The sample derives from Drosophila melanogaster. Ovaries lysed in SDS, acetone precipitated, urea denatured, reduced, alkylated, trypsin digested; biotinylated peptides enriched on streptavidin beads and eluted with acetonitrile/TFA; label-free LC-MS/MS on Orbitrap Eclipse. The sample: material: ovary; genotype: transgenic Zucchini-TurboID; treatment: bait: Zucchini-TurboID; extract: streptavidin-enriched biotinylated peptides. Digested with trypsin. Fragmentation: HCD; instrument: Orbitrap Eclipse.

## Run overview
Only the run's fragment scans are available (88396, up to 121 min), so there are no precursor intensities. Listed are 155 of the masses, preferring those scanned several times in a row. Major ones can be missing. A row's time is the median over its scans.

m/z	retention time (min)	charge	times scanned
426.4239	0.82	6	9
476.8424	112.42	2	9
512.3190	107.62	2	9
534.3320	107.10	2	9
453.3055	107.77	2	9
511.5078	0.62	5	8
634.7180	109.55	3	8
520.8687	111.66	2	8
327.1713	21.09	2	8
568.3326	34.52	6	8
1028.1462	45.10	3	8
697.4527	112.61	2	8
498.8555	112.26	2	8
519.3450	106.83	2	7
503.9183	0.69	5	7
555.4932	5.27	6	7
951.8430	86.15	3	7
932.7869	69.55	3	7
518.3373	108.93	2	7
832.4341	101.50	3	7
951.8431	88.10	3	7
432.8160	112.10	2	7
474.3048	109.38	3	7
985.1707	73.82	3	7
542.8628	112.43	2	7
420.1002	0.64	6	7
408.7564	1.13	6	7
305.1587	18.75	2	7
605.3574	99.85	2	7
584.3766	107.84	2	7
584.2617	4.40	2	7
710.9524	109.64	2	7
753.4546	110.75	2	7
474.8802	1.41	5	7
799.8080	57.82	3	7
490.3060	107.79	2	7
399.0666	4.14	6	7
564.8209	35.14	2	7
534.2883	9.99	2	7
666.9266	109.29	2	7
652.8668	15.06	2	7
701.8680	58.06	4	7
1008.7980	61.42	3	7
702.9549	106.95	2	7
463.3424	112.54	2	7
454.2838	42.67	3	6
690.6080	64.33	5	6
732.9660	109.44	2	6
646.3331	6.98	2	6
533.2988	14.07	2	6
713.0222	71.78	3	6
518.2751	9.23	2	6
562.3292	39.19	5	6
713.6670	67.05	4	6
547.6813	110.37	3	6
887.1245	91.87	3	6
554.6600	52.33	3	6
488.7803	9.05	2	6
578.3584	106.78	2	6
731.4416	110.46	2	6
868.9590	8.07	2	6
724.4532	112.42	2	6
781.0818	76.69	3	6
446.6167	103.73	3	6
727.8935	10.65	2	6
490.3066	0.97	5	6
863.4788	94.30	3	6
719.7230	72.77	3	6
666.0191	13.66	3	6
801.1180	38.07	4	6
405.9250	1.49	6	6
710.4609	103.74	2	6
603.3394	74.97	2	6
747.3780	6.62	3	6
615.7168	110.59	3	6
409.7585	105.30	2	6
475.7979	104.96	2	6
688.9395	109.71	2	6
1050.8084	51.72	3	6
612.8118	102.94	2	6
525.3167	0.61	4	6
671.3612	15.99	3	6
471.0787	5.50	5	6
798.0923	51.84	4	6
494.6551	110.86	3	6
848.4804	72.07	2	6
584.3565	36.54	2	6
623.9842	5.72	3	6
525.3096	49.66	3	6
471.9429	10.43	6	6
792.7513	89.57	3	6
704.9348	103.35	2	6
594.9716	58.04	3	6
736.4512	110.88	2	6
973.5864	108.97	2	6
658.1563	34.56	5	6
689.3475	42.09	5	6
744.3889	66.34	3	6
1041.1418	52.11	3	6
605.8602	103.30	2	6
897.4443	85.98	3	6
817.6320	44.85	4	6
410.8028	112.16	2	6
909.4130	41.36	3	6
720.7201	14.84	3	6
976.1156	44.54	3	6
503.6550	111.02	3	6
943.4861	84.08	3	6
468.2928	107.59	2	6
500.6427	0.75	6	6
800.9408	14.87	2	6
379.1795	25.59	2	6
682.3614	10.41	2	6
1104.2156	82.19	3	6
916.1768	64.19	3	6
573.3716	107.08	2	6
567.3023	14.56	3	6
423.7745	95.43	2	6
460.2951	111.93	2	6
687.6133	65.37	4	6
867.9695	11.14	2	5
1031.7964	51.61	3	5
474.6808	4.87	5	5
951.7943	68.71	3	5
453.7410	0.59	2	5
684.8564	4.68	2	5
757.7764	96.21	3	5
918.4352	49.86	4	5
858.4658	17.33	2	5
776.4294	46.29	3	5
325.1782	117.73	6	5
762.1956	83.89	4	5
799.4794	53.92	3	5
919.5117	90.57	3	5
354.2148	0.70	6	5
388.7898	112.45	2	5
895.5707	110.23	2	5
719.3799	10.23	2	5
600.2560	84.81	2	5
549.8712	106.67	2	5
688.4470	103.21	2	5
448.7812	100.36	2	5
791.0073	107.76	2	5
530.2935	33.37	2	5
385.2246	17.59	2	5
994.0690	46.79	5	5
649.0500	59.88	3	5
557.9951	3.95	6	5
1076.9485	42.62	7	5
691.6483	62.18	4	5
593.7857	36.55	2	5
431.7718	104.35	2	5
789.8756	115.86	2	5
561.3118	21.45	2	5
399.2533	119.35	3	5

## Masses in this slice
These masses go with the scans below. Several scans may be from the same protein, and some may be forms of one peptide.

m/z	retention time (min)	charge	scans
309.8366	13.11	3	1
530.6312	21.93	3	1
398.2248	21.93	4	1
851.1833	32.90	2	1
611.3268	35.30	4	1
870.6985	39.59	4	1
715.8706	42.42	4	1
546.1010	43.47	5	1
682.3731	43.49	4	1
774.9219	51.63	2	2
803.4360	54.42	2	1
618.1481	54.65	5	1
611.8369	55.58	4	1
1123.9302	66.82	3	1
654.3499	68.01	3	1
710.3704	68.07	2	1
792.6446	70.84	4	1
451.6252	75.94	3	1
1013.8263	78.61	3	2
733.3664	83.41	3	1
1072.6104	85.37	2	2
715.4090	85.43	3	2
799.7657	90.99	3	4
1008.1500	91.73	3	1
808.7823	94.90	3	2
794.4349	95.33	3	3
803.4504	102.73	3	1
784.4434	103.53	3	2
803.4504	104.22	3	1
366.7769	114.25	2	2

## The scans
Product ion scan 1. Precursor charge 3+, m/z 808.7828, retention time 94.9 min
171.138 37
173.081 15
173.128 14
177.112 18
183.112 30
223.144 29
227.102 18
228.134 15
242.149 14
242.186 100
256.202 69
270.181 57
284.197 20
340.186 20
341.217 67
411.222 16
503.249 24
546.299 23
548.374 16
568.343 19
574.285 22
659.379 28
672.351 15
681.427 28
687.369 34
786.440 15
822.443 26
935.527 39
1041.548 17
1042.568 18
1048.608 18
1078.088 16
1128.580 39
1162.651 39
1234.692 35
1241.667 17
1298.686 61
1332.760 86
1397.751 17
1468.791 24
Annotated peaks: 672.351 y6, 1041.548 y10, 1128.580 y11, 1241.667 y12, 1298.686 y13, 1397.751 y14, 1468.791 y15, 1042.568 y20^2+, 1078.088 y21^2+, 270.181 b2, 341.217 b3, 1234.692 y13-CH4SO, 242.186 a2, 228.134 int. AVG, 242.149 int. GAI, 284.197 int. IAV, 340.186 int. PEL, 411.222 int. APEL, 503.249 int. PELY, 687.369 int. PELYIA
Peptide call: [+57.0215]-IVAPELYIAVGISGAIQHLAGM[+15.9949]K
ID confidence: 35%
Protein: LD07532p (wal, Q7KLW5), if the peptide is right

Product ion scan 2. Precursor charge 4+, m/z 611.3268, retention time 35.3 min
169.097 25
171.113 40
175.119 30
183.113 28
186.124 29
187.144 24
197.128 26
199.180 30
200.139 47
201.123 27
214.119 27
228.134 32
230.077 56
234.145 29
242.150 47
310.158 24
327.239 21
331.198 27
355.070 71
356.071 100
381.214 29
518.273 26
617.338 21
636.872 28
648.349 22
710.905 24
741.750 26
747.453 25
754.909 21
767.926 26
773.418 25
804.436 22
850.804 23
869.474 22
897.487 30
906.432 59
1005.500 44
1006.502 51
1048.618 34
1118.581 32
Annotated peaks: 747.453 y6, 1048.618 y9, 710.905 y12^2+, 767.926 y13^2+, 897.487 y16^2+, 171.113 b2, 242.150 b3, 636.872 y11-NH3^2+
Peptide call: IGAIYEGTTNMQLSTIAKC[+57.0215]IKK picked at isotope +2
ID confidence: 55%
Also possible: IGAIYEGTTN[+0.9840]MQLSTIAKC[+57.0215]IKK picked at isotope +1 (30%)
The extra dalton could be deamidation or an isotope peak.
Protein: Short/branched chain specific acyl-CoA dehydrogenase, mitochondrial (CG3902, Q95U46)

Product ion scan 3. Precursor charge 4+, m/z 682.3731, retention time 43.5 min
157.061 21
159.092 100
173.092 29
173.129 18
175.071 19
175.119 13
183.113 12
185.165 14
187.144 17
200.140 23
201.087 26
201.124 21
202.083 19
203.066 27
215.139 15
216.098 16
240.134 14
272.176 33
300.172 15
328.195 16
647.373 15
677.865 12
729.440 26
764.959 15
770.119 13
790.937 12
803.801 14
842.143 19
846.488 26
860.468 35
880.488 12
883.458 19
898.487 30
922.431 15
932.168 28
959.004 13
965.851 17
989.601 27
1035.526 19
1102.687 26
Annotated peaks: 647.373 y6, 989.601 y9, 1102.687 y10, 729.440 y14^2+, 764.959 y15^2+, 846.488 y16^2+, 770.119 y21^3+, 803.801 y22^3+, 842.143 y23^3+, 880.488 y24^3+, 203.066 b2, 922.431 b8, 175.071 a2
Peptide call: SDDTFVRTIYAGNAILTLKSKDAVK
ID confidence: 90%
Protein: LD07532p (wal, Q7KLW5)

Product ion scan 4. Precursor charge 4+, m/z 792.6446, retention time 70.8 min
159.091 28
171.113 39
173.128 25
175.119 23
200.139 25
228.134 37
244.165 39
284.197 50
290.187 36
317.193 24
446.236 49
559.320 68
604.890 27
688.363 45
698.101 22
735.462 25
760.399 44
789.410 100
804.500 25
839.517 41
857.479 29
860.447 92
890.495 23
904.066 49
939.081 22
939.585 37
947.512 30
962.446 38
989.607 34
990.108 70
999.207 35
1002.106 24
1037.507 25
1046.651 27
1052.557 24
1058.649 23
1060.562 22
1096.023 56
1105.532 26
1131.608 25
Annotated peaks: 175.119 y1, 317.193 y3, 446.236 y4, 559.320 y5, 688.363 y6, 789.410 y7, 860.447 y8, 1060.562 y10, 1131.608 y11, 760.399 b7, 1037.507 b9, 962.446 b16^2+, 1096.023 b19-H2O^2+, 171.113 int. VA
Peptide call: KQFGDAIYNFQSMQHQIATVATEIEAAR
ID confidence: 90%
Protein: Short/branched chain specific acyl-CoA dehydrogenase, mitochondrial (CG3902, Q95U46)

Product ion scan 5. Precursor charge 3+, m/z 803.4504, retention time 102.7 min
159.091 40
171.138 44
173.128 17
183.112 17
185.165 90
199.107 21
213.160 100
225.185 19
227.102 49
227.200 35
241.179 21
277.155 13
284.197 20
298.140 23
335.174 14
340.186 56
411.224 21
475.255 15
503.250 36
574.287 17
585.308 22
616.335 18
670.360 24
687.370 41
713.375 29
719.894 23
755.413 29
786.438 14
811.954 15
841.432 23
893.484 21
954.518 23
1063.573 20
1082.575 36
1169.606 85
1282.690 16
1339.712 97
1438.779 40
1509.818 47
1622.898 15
Annotated peaks: 335.174 y3, 713.375 y6, 841.432 y7, 954.518 y8, 1082.575 y10, 1169.606 y11, 585.308 y11^2+, 1282.690 y12, 1339.712 y13, 670.360 y13^2+, 1438.779 y14, 719.894 y14^2+, 1509.818 y15, 755.413 y15^2+, 1622.898 y16, 811.954 y16^2+, 893.484 y17^2+, 213.160 b2, 284.197 b3, 786.438 b7, 185.165 a2, 199.107 int. PE-CO, 227.102 int. PE, 277.155 int. LY, 298.140 int. APE, 340.186 int. PEL, 411.224 int. APEL, 503.250 int. PELY, 616.335 int. PELYI, 687.370 int. PELYIA
Peptide call: IVAPELYIAVGISGAIQH[+57.0215]LAGMK
ID confidence: 70%
Protein: LD07532p (wal, Q7KLW5), if the peptide is right

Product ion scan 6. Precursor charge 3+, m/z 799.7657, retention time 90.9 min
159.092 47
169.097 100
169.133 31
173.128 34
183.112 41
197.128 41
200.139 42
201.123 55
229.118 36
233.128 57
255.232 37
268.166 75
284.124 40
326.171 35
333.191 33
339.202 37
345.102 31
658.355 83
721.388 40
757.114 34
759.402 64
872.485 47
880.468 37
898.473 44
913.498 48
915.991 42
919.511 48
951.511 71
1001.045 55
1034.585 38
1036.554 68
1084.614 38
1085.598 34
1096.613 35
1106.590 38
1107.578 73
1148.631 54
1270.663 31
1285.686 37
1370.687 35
Annotated peaks: 721.388 y6, 1034.585 y9, 1148.631 y10, 1285.686 y11, 880.468 y15^2+, 915.991 y16^2+, 951.511 y17^2+, 1001.045 y18^2+, 1036.554 y19^2+, 229.118 b2, 326.171 b3, 919.511 y17-CH4SO^2+, 201.123 a2, 268.166 int. PAV, 284.124 int. DPA, 339.202 int. PAVA
Peptide call: IDPAVAAFVDIHNTLVNSLM[+15.9949]IK
ID confidence: 90%
Protein: Short/branched chain specific acyl-CoA dehydrogenase, mitochondrial (CG3902, Q95U46)
Another precursor seems to contribute: GSTGTLGNFAKATYAAIAKTYAYLTPDLWK [z=4] - 333.191 y2, 658.355 y5, 759.402 y6, 872.485 y7, 1106.590 y9, 1370.687 y11

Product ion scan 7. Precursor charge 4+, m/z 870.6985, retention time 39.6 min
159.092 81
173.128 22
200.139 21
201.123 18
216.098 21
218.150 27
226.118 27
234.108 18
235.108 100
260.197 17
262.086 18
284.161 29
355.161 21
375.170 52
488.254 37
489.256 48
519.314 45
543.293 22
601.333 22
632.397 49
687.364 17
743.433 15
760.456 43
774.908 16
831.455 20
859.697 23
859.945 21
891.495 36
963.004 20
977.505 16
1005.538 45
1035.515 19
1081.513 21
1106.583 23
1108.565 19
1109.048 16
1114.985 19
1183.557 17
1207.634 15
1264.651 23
Annotated peaks: 218.150 y2, 519.314 y5, 632.397 y6, 760.456 y7, 891.495 y8, 1005.538 y9, 1106.583 y10, 1207.634 y11, 1264.651 y12, 200.139 y2-H2O, 201.123 y2-NH3, 743.433 y7-NH3, 1035.515 b17-NH3^2+, 235.108 a2, 216.098 int. TN, 226.118 int. PQ, 355.161 int. PQE
Peptide call: DFPQEKYYRDVKIGAIYEGTTNMQLSTIAK
ID confidence: 90%
Protein: Short/branched chain specific acyl-CoA dehydrogenase, mitochondrial (CG3902, Q95U46)

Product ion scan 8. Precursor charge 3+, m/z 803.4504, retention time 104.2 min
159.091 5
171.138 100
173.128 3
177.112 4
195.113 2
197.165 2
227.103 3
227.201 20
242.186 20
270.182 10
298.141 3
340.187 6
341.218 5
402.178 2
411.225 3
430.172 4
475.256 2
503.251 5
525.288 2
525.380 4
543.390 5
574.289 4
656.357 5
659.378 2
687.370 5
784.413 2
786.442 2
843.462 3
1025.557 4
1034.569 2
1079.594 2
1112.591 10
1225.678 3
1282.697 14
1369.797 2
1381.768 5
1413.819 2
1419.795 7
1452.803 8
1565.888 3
Annotated peaks: 656.357 y6, 784.413 y7, 1025.557 y10, 1112.591 y11, 1225.678 y12, 1282.697 y13, 1381.768 y14, 1452.803 y15, 1565.888 y16, 1034.569 y20^2+, 270.182 b2, 341.218 b3, 843.462 b7, 242.186 a2, 298.141 int. APE, 340.187 int. PEL, 411.225 int. APEL, 503.251 int. PELY, 687.370 int. PELYIA
Peptide call: [+57.0215]-IVAPELYIAVGISGAIQHLAGMK
ID confidence: 70%
Protein: LD07532p (wal, Q7KLW5), if the peptide is right

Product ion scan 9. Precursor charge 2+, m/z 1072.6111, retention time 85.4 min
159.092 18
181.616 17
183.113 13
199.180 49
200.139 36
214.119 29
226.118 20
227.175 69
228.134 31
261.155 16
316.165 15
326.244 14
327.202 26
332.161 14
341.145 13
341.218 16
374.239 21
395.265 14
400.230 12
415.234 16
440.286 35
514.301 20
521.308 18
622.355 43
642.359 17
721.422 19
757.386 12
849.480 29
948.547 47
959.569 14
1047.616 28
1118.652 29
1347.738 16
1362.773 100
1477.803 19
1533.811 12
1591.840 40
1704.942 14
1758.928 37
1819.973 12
Annotated peaks: 261.155 y2, 374.239 y3, 521.308 y4, 622.355 y5, 721.422 y6, 849.480 y7, 948.547 y8, 1047.616 y9, 1118.652 y10, 1362.773 y12, 1477.803 y13, 1591.840 y14, 1704.942 y15, 227.175 b2, 326.244 b3, 440.286 b4, 199.180 a2, 200.139 int. NI-CO, 214.119 int. VN, 228.134 int. NI, 316.165 int. PFA, 327.202 int. LVN, 415.234 int. PFAV, 514.301 int. PFAVV, 642.359 int. PFAVVQ
Peptide call: LLVNINDPFAVVQVTFLNK
ID confidence: 99%
Protein: Decapping and exoribonuclease protein Rai1 (Rai1, Q9VXA8)

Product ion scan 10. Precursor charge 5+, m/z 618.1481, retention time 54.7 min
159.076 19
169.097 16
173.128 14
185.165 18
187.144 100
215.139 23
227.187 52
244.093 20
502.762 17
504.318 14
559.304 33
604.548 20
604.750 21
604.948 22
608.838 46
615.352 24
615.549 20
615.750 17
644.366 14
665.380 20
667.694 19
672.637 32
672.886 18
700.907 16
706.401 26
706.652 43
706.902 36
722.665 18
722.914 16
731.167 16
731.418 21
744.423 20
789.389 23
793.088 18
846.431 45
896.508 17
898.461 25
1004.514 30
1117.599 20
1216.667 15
Annotated peaks: no ion series assigned
Peptide call: none found

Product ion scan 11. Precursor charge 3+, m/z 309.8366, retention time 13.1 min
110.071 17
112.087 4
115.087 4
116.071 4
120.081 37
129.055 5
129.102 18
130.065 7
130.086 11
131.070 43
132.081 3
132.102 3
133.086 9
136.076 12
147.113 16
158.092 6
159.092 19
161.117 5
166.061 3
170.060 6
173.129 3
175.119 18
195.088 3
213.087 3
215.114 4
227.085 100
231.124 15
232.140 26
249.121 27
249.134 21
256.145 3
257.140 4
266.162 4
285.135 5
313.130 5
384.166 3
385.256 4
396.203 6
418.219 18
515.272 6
Annotated peaks: 175.119 y1, 232.140 y2, 418.219 y3, 515.272 y4, 266.162 b2, 158.092 y1-NH3, 215.114 y2-NH3, 249.134 b2-NH3, 396.203 b3-NH3, 110.071 Imm-H, 112.087 Imm-R-NH3, 120.081 Imm-F, 159.092 Imm-W
Peptide call: KHFPWGR
ID confidence: 99%
Protein: U5 small nuclear ribonucleoprotein 200 kDa helicase (Brr2, Q9VUV9)

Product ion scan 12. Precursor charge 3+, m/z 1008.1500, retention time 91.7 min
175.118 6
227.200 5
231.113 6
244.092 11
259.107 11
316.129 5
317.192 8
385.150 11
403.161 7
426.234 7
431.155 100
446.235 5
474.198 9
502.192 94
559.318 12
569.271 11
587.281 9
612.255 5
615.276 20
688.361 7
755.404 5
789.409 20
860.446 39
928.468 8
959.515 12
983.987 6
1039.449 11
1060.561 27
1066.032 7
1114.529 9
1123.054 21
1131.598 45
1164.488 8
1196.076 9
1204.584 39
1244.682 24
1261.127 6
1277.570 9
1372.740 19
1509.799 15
Compared with scan 4, the neutral mass is about 145.12 Da lighter. Shared peaks include that scan's y3, y4, y5, y6, y7, y8, y10 and y11. Shifted by that mass: scan 4's b7 to 615.276 (b6 here).
Annotated peaks: 175.118 y1, 317.192 y3, 446.235 y4, 559.318 y5, 688.361 y6, 789.409 y7, 860.446 y8, 959.515 y9, 1060.561 y10, 1131.598 y11, 1244.682 y12, 1372.740 y13, 1509.799 y14, 755.404 y14^2+, 928.468 y17^2+, 1066.032 y19^2+, 1123.054 y20^2+, 1204.584 y21^2+, 1261.127 y22^2+, 259.107 b2, 316.129 b3, 431.155 b4, 502.192 b5, 615.276 b6, 1039.449 b9, 983.987 y18-NH3^2+, 1196.076 y21-NH3^2+, 231.113 a2, 403.161 a4, 474.198 a5, 587.281 a6, 244.092 int. GDA
Peptide call: [-17.0265]-QFGDAIYNFQSMQHQIATVATEIEAAR
ID confidence: 99%
Protein: Short/branched chain specific acyl-CoA dehydrogenase, mitochondrial (CG3902, Q95U46)

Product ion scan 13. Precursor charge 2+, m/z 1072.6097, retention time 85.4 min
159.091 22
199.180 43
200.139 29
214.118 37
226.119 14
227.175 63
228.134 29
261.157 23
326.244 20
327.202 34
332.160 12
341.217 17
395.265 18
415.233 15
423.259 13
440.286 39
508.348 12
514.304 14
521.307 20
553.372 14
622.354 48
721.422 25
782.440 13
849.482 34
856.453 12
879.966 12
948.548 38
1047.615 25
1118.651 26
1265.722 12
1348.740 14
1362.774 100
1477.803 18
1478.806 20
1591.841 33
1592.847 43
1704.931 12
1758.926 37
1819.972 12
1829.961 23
Same precursor as scan 9 and at about the same time. Shared peaks include scan 9's y7, y8, y9, y10, y12, y13, y14 and y15.
Annotated peaks: 261.157 y2, 521.307 y4, 622.354 y5, 721.422 y6, 849.482 y7, 948.548 y8, 1047.615 y9, 1118.651 y10, 1265.722 y11, 1362.774 y12, 1477.803 y13, 1591.841 y14, 1704.931 y15, 227.175 b2, 326.244 b3, 440.286 b4, 553.372 b5, 782.440 b7, 423.259 b4-NH3, 199.180 a2, 200.139 int. NI-CO, 214.118 int. VN, 228.134 int. NI, 327.202 int. LVN, 415.233 int. PFAV, 514.304 int. PFAVV, 1478.806 y13 13C, 1592.847 y14 13C
Peptide call: LLVNINDPFAVVQVTFLNK
ID confidence: 99%
Protein: Decapping and exoribonuclease protein Rai1 (Rai1, Q9VXA8)

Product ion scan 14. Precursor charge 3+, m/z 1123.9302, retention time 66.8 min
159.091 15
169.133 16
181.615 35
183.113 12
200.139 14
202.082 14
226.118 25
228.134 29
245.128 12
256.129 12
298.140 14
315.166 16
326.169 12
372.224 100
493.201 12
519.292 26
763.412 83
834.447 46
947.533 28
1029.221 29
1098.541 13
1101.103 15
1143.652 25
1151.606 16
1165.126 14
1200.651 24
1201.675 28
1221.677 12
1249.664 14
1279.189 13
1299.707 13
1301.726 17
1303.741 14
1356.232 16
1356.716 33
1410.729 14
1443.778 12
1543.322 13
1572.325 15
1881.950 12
Annotated peaks: 372.224 y3, 519.292 y4, 763.412 y6, 834.447 y7, 947.533 y8, 1143.652 y10, 1301.726 y12, 1249.664 y22^2+, 1356.232 y24^2+, 228.134 b2, 315.166 b3, 298.140 b3-NH3, 200.139 a2, 202.082 int. NS, 226.118 int. PQ, 245.128 int. PF, 256.129 int. TGP
Peptide call: INSGSTVNVVVQLEREDEVTGPVIAPFFPQK
ID confidence: 90%
Protein: U5 small nuclear ribonucleoprotein 200 kDa helicase (Brr2, Q9VUV9)

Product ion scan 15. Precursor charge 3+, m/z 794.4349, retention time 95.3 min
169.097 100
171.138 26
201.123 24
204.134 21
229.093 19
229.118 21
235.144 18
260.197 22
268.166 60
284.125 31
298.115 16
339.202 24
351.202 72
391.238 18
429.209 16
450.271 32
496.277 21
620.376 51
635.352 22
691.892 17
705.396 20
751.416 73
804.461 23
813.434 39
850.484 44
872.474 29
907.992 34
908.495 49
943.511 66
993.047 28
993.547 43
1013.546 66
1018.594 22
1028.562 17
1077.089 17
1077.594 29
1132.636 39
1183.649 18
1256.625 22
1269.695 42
Against scan 6, this peptide measures about 15.99 Da lighter. The peaks in common include scan 6's b2. Moved by the same mass, divided by the ion's charge: that scan's y6 to 705.396, y9 to 1018.594, y10 to 1132.636, y11 to 1269.695, y15^2+ to 872.474.
Annotated peaks: 260.197 y2, 391.238 y3, 705.396 y6, 804.461 y7, 1018.594 y9, 1132.636 y10, 1269.695 y11, 635.352 y11^2+, 691.892 y12^2+, 872.474 y15^2+, 907.992 y16^2+, 943.511 y17^2+, 993.047 y18^2+, 1028.562 y19^2+, 1077.089 y20^2+, 229.118 b2, 496.277 b5, 450.271 y8-H2O^2+, 201.123 a2, 268.166 int. PAV, 284.125 int. DPA, 339.202 int. PAVA, 908.495 y16^2+ 13C, 993.547 y18^2+ 13C, 1077.594 y20^2+ 13C
Peptide call: IDPAVAAFVDIHNTLVNSLMIK
ID confidence: 99%
Protein: Short/branched chain specific acyl-CoA dehydrogenase, mitochondrial (CG3902, Q95U46)

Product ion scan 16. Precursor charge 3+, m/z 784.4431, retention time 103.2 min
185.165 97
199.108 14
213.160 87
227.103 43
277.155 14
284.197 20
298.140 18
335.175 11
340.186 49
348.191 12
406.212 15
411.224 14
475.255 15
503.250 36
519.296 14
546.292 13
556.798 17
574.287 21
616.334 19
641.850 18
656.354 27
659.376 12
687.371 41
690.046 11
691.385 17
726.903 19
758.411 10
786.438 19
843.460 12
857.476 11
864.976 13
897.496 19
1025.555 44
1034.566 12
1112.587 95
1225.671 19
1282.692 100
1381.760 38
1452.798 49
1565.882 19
Annotated peaks: 335.175 y3, 406.212 y4, 519.296 y5, 656.354 y6, 897.496 y8, 1025.555 y10, 1112.587 y11, 556.798 y11^2+, 1225.671 y12, 1282.692 y13, 641.850 y13^2+, 1381.760 y14, 691.385 y14^2+, 1452.798 y15, 726.903 y15^2+, 1565.882 y16, 864.976 y17^2+, 1034.566 y20^2+, 690.046 y20^3+, 213.160 b2, 284.197 b3, 786.438 b7, 185.165 a2, 199.108 int. PE-CO, 227.103 int. PE, 277.155 int. LY, 298.140 int. APE, 340.186 int. PEL, 348.191 int. YIA, 411.224 int. APEL, 503.250 int. PELY, 616.334 int. PELYI, 687.371 int. PELYIA
Peptide call: IVAPELYIAVGISGAIQHLAGMK
ID confidence: 99%
Protein: LD07532p (wal, Q7KLW5)

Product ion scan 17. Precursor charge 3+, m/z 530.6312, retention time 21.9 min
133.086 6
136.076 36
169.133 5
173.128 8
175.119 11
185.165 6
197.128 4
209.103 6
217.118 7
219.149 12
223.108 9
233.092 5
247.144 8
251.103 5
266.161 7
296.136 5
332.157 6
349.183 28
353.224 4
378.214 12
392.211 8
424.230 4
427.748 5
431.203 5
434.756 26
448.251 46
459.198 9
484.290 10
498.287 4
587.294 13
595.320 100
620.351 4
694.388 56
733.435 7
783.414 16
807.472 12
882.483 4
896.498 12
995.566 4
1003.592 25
Annotated peaks: 175.119 y1, 349.183 y3, 448.251 y4, 595.320 y5, 694.388 y6, 807.472 y7, 1003.592 y9, 251.103 b2, 459.198 b4, 587.294 b5, 783.414 b7, 392.211 b7^2+, 896.498 b8, 995.566 b9, 498.287 b9^2+, 332.157 y3-NH3, 233.092 b2-H2O, 223.108 a2, 431.203 a4, 169.133 int. PV-CO, 197.128 int. PV, 209.103 int. AH, 219.149 int. VF-CO, 247.144 int. VF, 266.161 int. HK, 296.136 int. SAH, 424.230 int. SAHK, 136.076 Imm-Y
Peptide call: YSAHKPVIVFVSSR
ID confidence: 99%
Protein: U5 small nuclear ribonucleoprotein 200 kDa helicase (Brr2, Q9VUV9)

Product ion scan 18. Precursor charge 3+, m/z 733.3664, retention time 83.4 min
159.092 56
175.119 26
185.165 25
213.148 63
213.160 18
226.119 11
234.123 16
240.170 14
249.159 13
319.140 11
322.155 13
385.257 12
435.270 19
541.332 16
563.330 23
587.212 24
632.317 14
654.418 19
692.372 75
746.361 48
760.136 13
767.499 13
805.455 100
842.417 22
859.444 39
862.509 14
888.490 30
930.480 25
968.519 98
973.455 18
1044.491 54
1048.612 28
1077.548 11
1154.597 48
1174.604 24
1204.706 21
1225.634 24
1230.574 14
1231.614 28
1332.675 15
Annotated peaks: 175.119 y1, 435.270 y3, 563.330 y4, 692.372 y5, 805.455 y6, 968.519 y7, 1154.597 y8, 1225.634 y9, 842.417 b8, 973.455 b9, 1044.491 b10, 1230.574 b11, 226.119 b2-NH3, 159.092 Imm-W
Peptide call: NKPWSASAMAWYLEQFLR
ID confidence: 99%
Protein: Decapping and exoribonuclease protein Rai1 (Rai1, Q9VXA8)
Another precursor seems to contribute: VLASGLLLVTGPFALNSC[+57.0215]PLR [z=3] - 213.160 b2, 385.257 y3, 541.332 b6, 632.317 y5, 654.418 b7, 746.361 y6, 767.499 b8, 859.444 y7, 930.480 y8, 1077.548 y9, 1174.604 y10, 1332.675 y12

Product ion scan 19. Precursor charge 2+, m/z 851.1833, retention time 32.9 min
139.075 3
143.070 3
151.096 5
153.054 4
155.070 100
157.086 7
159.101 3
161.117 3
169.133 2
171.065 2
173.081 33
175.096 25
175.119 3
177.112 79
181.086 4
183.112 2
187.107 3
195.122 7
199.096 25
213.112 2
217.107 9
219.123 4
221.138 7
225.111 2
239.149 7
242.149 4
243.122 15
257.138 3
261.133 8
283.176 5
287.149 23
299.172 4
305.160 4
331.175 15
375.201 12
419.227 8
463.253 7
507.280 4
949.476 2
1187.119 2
Annotated peaks: no ion series assigned
Peptide call: unknown

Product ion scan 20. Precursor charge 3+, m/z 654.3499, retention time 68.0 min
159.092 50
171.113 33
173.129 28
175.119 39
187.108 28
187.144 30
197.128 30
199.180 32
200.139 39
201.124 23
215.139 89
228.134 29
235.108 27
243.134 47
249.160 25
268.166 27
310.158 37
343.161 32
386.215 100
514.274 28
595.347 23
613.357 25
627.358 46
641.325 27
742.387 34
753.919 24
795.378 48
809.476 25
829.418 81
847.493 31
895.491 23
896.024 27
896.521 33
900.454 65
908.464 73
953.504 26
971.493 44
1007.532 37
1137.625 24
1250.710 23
Annotated peaks: 175.119 y1, 386.215 y3, 514.274 y4, 627.358 y5, 742.387 y6, 829.418 y7, 900.454 y8, 971.493 y9, 215.139 b2, 613.357 b6, 197.128 b2-H2O, 268.166 b3-H2O, 595.347 b6-H2O, 809.476 b8-H2O, 187.144 a2, 235.108 int. YA
Peptide call: LTAIDVLTYAASDLQPNR
ID confidence: 99%
Protein: U5 small nuclear ribonucleoprotein 200 kDa helicase (Brr2, Q9VUV9)

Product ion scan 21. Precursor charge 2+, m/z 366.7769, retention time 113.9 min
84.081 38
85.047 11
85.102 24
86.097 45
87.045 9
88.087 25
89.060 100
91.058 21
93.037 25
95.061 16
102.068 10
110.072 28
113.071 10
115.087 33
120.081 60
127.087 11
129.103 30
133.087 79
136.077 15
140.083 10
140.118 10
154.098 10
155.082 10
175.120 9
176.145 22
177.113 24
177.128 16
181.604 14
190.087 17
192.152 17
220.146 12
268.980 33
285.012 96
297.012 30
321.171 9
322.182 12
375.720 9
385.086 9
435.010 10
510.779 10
Annotated peaks: no ion series assigned
Peptide call: unidentified

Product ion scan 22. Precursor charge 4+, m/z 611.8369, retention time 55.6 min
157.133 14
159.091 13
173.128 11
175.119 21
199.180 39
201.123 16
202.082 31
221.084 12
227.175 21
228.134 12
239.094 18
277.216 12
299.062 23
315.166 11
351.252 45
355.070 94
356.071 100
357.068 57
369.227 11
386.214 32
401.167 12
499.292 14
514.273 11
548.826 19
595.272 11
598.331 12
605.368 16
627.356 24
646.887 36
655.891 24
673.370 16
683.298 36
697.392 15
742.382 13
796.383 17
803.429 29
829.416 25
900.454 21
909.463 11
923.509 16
Compared with scan 20, this peptide measures about 483.29 Da heavier. Recurring here: scan 20's y1, y3, y4, y5, y6, y7 and y8.
Annotated peaks: 175.119 y1, 386.214 y3, 514.273 y4, 627.356 y5, 742.382 y6, 829.416 y7, 900.454 y8, 499.292 b9^2+, 548.826 b10^2+, 605.368 b11^2+, 655.891 b12^2+, 646.887 b12-H2O^2+
Peptide call: KQARLTAIDVLTYAASDLQPNR
ID confidence: 99%
Protein: U5 small nuclear ribonucleoprotein 200 kDa helicase (Brr2, Q9VUV9)

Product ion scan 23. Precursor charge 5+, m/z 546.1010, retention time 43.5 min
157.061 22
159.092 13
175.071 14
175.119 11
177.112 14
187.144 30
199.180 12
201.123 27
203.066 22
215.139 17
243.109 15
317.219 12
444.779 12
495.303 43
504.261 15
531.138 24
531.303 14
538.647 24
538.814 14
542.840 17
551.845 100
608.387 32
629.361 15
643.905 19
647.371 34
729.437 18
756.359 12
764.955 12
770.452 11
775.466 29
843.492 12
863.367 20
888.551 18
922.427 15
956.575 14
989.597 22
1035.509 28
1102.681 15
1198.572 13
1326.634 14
The same neutral mass as scan 3, in a different charge state and at about the same time. Shared peaks include scan 3's b2, b8, y6, y9, y10, y14^2+ and y15^2+.
Annotated peaks: 317.219 y3, 647.371 y6, 775.466 y7, 888.551 y8, 444.779 y8^2+, 989.597 y9, 495.303 y9^2+, 1102.681 y10, 551.845 y10^2+, 608.387 y11^2+, 643.905 y12^2+, 729.437 y14^2+, 764.955 y15^2+, 203.066 b2, 922.427 b8, 1035.509 b9, 1198.572 b10, 1326.634 b12, 756.359 b14^2+, 629.361 y6-H2O, 542.840 y10-H2O^2+, 175.071 a2, 187.144 int. TI-CO, 215.139 int. TI, 243.109 int. AGN
Peptide call: SDDTFVRTIYAGNAILTLKSKDAVK
ID confidence: 99%
Protein: LD07532p (wal, Q7KLW5)

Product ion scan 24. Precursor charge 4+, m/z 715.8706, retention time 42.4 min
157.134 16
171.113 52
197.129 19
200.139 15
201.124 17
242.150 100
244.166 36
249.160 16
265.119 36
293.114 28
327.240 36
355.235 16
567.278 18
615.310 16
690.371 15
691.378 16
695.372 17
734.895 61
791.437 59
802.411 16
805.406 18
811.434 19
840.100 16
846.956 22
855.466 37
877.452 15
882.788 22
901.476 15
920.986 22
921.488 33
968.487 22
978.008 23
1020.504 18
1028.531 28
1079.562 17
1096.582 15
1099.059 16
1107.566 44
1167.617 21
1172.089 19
Annotated peaks: 567.278 y5, 695.372 y6, 968.487 y8, 1096.582 y9, 1167.617 y10, 691.378 y12^2+, 734.895 y13^2+, 791.437 y14^2+, 855.466 y15^2+, 920.986 y16^2+, 978.008 y17^2+, 1028.531 y18^2+, 1107.566 y20^2+, 1172.089 y21^2+, 171.113 b2, 242.150 b3, 355.235 b4, 805.406 b8, 1020.504 b10, 1079.562 y9-NH3, 846.956 y15-NH3^2+, 1099.059 y20-NH3^2+, 327.240 a4, 200.139 int. AK, 201.124 int. LS, 265.119 int. YE-CO, 293.114 int. YE, 921.488 y16^2+ 13C
Peptide call: IGAIYEGTTNMQLSTIAKC[+57.0215]IKKDYAA
ID confidence: 99%
Protein: Short/branched chain specific acyl-CoA dehydrogenase, mitochondrial (CG3902, Q95U46)

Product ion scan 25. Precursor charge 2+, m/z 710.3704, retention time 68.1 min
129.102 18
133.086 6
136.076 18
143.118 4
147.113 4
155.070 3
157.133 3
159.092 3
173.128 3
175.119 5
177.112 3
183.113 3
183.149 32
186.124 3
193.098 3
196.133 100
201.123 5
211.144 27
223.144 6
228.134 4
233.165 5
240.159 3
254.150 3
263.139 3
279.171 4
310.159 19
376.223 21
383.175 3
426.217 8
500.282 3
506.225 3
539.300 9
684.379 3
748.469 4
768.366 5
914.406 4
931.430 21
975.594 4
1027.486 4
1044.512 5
Annotated peaks: 279.171 y2, 376.223 y3, 426.217 b2, 539.300 b3, 768.366 b5, 931.430 b6, 1044.512 b7, 914.406 b6-NH3, 1027.486 b7-NH3, 506.225 int. IDNY, 136.076 Imm-Y
Peptide call: AK[+226.0776]IDNYIPIF
ID confidence: 90%
Protein: V-type proton ATPase subunit d 1 (VhaAC39-1, Q9W4P5)

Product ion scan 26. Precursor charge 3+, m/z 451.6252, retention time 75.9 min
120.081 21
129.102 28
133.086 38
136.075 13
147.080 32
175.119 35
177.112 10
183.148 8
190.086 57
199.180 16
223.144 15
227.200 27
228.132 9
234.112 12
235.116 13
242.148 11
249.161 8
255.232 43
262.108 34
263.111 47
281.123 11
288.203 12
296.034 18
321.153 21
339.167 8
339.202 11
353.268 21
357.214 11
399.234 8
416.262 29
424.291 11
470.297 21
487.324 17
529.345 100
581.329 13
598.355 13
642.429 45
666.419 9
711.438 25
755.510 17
Annotated peaks: 175.119 y1, 288.203 y2, 416.262 y3, 529.345 y4, 642.429 y5, 755.510 y6, 357.214 b3, 470.297 b4, 598.355 b5, 711.438 b6, 399.234 y3-NH3, 339.202 b3-H2O, 581.329 b5-NH3
Peptide call: KDLLQLLIQLR
ID confidence: 50%
Also possible: KDLLQLLLQLR (50%)
I/L variants: identical fragment masses.
Protein: Probable cytochrome P450 6d4 (Cyp6d4, Q9VCW1) (or a close relative)

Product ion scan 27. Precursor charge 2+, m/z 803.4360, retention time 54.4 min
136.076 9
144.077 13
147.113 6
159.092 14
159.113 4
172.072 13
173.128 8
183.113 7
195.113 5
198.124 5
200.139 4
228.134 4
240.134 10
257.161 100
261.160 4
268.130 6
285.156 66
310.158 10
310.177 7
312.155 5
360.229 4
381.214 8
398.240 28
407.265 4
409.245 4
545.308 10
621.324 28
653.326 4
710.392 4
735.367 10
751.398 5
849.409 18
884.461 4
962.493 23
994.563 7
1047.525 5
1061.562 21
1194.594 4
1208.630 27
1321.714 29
Annotated peaks: 147.113 y1, 310.177 y2, 409.245 y3, 621.324 y5, 735.367 y6, 849.409 y7, 962.493 y8, 1061.562 y9, 1208.630 y10, 1321.714 y11, 172.072 b1, 285.156 b2, 398.240 b3, 545.308 b4, 268.130 b2-NH3, 381.214 b3-NH3, 144.077 a1, 257.161 a2, 200.139 int. IN-CO, 228.134 int. IN, 261.160 int. LF, 312.155 int. PDV, 360.229 int. LFV, 136.076 Imm-Y
Peptide call: [+57.0215]-NILFVINNPDVYK
ID confidence: 80%
Protein: Nascent polypeptide-associated complex subunit alpha (Nacalpha, Q94518), if the peptide is right

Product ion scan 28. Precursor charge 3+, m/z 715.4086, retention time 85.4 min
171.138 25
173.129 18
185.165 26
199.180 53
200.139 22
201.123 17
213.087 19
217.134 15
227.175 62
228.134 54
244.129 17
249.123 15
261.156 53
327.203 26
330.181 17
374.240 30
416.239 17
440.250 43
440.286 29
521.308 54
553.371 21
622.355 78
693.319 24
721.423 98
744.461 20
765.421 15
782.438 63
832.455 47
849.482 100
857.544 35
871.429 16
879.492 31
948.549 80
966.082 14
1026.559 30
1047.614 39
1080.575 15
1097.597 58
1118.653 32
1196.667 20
Same neutral mass as scan 13, at another charge and at about the same time. Recurring here: that scan's y2, y4, y5, y6, y7, y8, y9 and y10.
Annotated peaks: 261.156 y2, 374.240 y3, 521.308 y4, 622.355 y5, 721.423 y6, 849.482 y7, 948.549 y8, 1047.614 y9, 1118.653 y10, 227.175 b2, 440.286 b4, 553.371 b5, 782.438 b7, 879.492 b8, 1026.559 b9, 1097.597 b10, 1196.667 b11, 244.129 y2-NH3, 832.455 y7-NH3, 416.239 y7-H2O^2+, 1080.575 b10-NH3, 199.180 a2, 173.129 int. VT-CO, 200.139 int. NI-CO, 201.123 int. VT, 213.087 int. DP, 228.134 int. NI, 249.123 int. TF, 327.203 int. LVN
Peptide call: LLVNINDPFAVVQVTFLNK
ID confidence: 99%
Protein: Decapping and exoribonuclease protein Rai1 (Rai1, Q9VXA8)

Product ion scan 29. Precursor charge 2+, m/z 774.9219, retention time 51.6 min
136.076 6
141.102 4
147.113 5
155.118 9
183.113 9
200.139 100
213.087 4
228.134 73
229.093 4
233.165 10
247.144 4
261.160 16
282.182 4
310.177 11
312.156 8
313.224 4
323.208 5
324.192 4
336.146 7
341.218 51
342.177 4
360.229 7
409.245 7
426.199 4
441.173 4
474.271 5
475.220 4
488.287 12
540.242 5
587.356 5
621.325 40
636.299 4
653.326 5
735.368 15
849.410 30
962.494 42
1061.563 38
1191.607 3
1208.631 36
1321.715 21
Annotated peaks: 147.113 y1, 310.177 y2, 409.245 y3, 621.325 y5, 735.368 y6, 849.410 y7, 962.494 y8, 1061.563 y9, 1208.631 y10, 1321.715 y11, 228.134 b2, 341.218 b3, 488.287 b4, 587.356 b5, 1191.607 y10-NH3, 323.208 b3-H2O, 324.192 b3-NH3, 200.139 a2, 313.224 a3, 213.087 int. PD, 229.093 int. NN, 233.165 int. LF-CO, 247.144 int. FV, 261.160 int. LF, 312.156 int. PDV, 342.177 int. INN, 360.229 int. LFV, 426.199 int. NPDV, 441.173 int. NNPD, 474.271 int. FVIN, 475.220 int. PDVY, 136.076 Imm-Y
Peptide call: NILFVINNPDVYK
ID confidence: 99%
Protein: Nascent polypeptide-associated complex subunit alpha (Nacalpha, Q94518)

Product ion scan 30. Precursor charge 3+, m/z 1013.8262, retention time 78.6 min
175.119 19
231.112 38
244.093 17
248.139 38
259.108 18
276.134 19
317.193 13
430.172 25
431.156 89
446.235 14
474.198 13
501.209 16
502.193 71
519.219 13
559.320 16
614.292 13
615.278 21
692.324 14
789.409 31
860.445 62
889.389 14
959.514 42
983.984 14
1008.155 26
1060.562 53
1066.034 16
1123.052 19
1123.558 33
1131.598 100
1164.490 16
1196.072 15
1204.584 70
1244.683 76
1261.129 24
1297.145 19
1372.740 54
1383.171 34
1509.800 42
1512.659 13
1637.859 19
Relative to scan 12, the neutral mass is about 17.03 Da heavier. Recurring here: scan 12's y11, y12, y13, y14, y19^2+, y20^2+, y21^2+ and y22^2+. Moved by the same mass: scan 12's b2 to 276.134, b5 to 519.219.
Annotated peaks: 175.119 y1, 317.193 y3, 446.235 y4, 559.320 y5, 789.409 y7, 860.445 y8, 959.514 y9, 1060.562 y10, 1131.598 y11, 1244.683 y12, 1372.740 y13, 1509.800 y14, 1637.859 y15, 1066.034 y19^2+, 1123.052 y20^2+, 1204.584 y21^2+, 1261.129 y22^2+, 276.134 b2, 519.219 b5, 983.984 y18-NH3^2+, 1196.072 y21-NH3^2+, 259.108 b2-NH3, 430.172 b4-H2O, 431.156 b4-NH3, 501.209 b5-H2O, 502.193 b5-NH3, 614.292 b6-H2O, 615.278 b6-NH3, 1512.659 b13-H2O, 889.389 b15-H2O^2+, 248.139 a2, 1008.155 p-NH3^3+, 244.093 int. GDA, 1123.558 y20^2+ 13C
Peptide call: QFGDAIYNFQSMQHQIATVATEIEAAR
ID confidence: 99%
Protein: Short/branched chain specific acyl-CoA dehydrogenase, mitochondrial (CG3902, Q95U46)

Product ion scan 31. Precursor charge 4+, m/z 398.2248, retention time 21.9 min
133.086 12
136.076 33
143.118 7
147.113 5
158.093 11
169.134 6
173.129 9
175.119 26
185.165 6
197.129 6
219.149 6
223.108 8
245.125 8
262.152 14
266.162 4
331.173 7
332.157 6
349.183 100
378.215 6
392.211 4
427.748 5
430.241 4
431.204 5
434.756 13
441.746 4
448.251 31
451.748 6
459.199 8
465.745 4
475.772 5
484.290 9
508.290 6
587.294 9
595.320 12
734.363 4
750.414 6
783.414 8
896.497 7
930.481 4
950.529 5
Same neutral mass as scan 17, at another charge and at about the same time. Recurring here: that scan's b5, b7, b7^2+, b8, y1, y3, y4 and y5.
Annotated peaks: 175.119 y1, 262.152 y2, 349.183 y3, 448.251 y4, 595.320 y5, 459.199 b4, 587.294 b5, 783.414 b7, 392.211 b7^2+, 896.497 b8, 158.093 y1-NH3, 245.125 y2-NH3, 331.173 y3-H2O, 332.157 y3-NH3, 430.241 y4-H2O, 223.108 a2, 431.204 a4, 169.134 int. PV-CO, 197.129 int. PV, 266.162 int. HK, 136.076 Imm-Y
Peptide call: YSAHKPVIVFVSSR
ID confidence: 99%
Protein: U5 small nuclear ribonucleoprotein 200 kDa helicase (Brr2, Q9VUV9)

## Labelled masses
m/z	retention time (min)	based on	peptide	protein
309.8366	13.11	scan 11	KHFPWGR	Brr2
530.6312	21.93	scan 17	YSAHKPVIVFVSSR	Brr2
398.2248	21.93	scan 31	YSAHKPVIVFVSSR	Brr2
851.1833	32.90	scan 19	no label	-
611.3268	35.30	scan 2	IGAIYEGTTNMQLSTIAKC[+57.0215]IKK picked at isotope +2 (uncertain)	Short/branched chain specific acyl-CoA dehydrogenase, mitochondrial (Q95U46)
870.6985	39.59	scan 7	DFPQEKYYRDVKIGAIYEGTTNMQLSTIAK	Short/branched chain specific acyl-CoA dehydrogenase, mitochondrial (Q95U46)
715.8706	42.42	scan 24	IGAIYEGTTNMQLSTIAKC[+57.0215]IKKDYAA	Short/branched chain specific acyl-CoA dehydrogenase, mitochondrial (Q95U46)
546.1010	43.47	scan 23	SDDTFVRTIYAGNAILTLKSKDAVK	wal
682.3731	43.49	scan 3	SDDTFVRTIYAGNAILTLKSKDAVK	wal
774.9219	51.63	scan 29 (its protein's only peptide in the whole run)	NILFVINNPDVYK	Nacalpha (rests on one peptide)
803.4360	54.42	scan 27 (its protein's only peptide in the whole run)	[+57.0215]-NILFVINNPDVYK (uncertain)	Nacalpha, if the peptide is right (rests on one peptide)
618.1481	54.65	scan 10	no label	-
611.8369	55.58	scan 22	KQARLTAIDVLTYAASDLQPNR	Brr2
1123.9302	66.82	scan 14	INSGSTVNVVVQLEREDEVTGPVIAPFFPQK	Brr2
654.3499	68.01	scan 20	LTAIDVLTYAASDLQPNR	Brr2
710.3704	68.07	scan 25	AK[+226.0776]IDNYIPIF	VhaAC39-1
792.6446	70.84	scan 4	KQFGDAIYNFQSMQHQIATVATEIEAAR	Short/branched chain specific acyl-CoA dehydrogenase, mitochondrial (Q95U46)
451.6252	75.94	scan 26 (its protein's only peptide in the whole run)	KDLLQLLIQLR (I or L uncertain)	Cyp6d4 (or a close relative) (rests on one peptide)
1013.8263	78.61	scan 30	QFGDAIYNFQSMQHQIATVATEIEAAR	Short/branched chain specific acyl-CoA dehydrogenase, mitochondrial (Q95U46)
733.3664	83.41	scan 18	NKPWSASAMAWYLEQFLR	Rai1
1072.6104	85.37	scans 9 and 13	LLVNINDPFAVVQVTFLNK	Rai1
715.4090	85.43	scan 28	LLVNINDPFAVVQVTFLNK	Rai1
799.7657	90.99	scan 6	IDPAVAAFVDIHNTLVNSLM[+15.9949]IK	Short/branched chain specific acyl-CoA dehydrogenase, mitochondrial (Q95U46)
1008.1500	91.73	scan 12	[-17.0265]-QFGDAIYNFQSMQHQIATVATEIEAAR	Short/branched chain specific acyl-CoA dehydrogenase, mitochondrial (Q95U46)
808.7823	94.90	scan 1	[+57.0215]-IVAPELYIAVGISGAIQHLAGM[+15.9949]K (only a guess)	wal, if the peptide is right
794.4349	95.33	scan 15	IDPAVAAFVDIHNTLVNSLMIK	Short/branched chain specific acyl-CoA dehydrogenase, mitochondrial (Q95U46)
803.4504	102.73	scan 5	IVAPELYIAVGISGAIQH[+57.0215]LAGMK (uncertain)	wal, if the peptide is right
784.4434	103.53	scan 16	IVAPELYIAVGISGAIQHLAGMK	wal
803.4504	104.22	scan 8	[+57.0215]-IVAPELYIAVGISGAIQHLAGMK (uncertain)	wal, if the peptide is right
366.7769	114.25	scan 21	no label	-

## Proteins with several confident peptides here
- Scans 2, 4, 6, 7, 12, 15, 24 and 30: 6 peptides of Short/branched chain specific acyl-CoA dehydrogenase, mitochondrial (CG3902, Q95U46). These scans cover residues 111-132, 300-327 and 377-414 of its 414 residues.
- Scans 3, 16 and 23: 2 peptides of LD07532p (wal, Q7KLW5). These scans cover residues 149-173 and 279-301 of its 340 residues. Scans 1, 5 and 8 may belong here too.
- Scans 9, 13, 18 and 28: 2 peptides of Decapping and exoribonuclease protein Rai1 (Rai1, Q9VXA8). These scans cover residues 308-325 and 330-348 of its 375 residues.
- Scans 11, 14, 17, 20, 22 and 31: 5 peptides of U5 small nuclear ribonucleoprotein 200 kDa helicase (Brr2, Q9VUV9). These scans cover residues 1146-1152, 1552-1587 and 2033-2063 of its 2142 residues.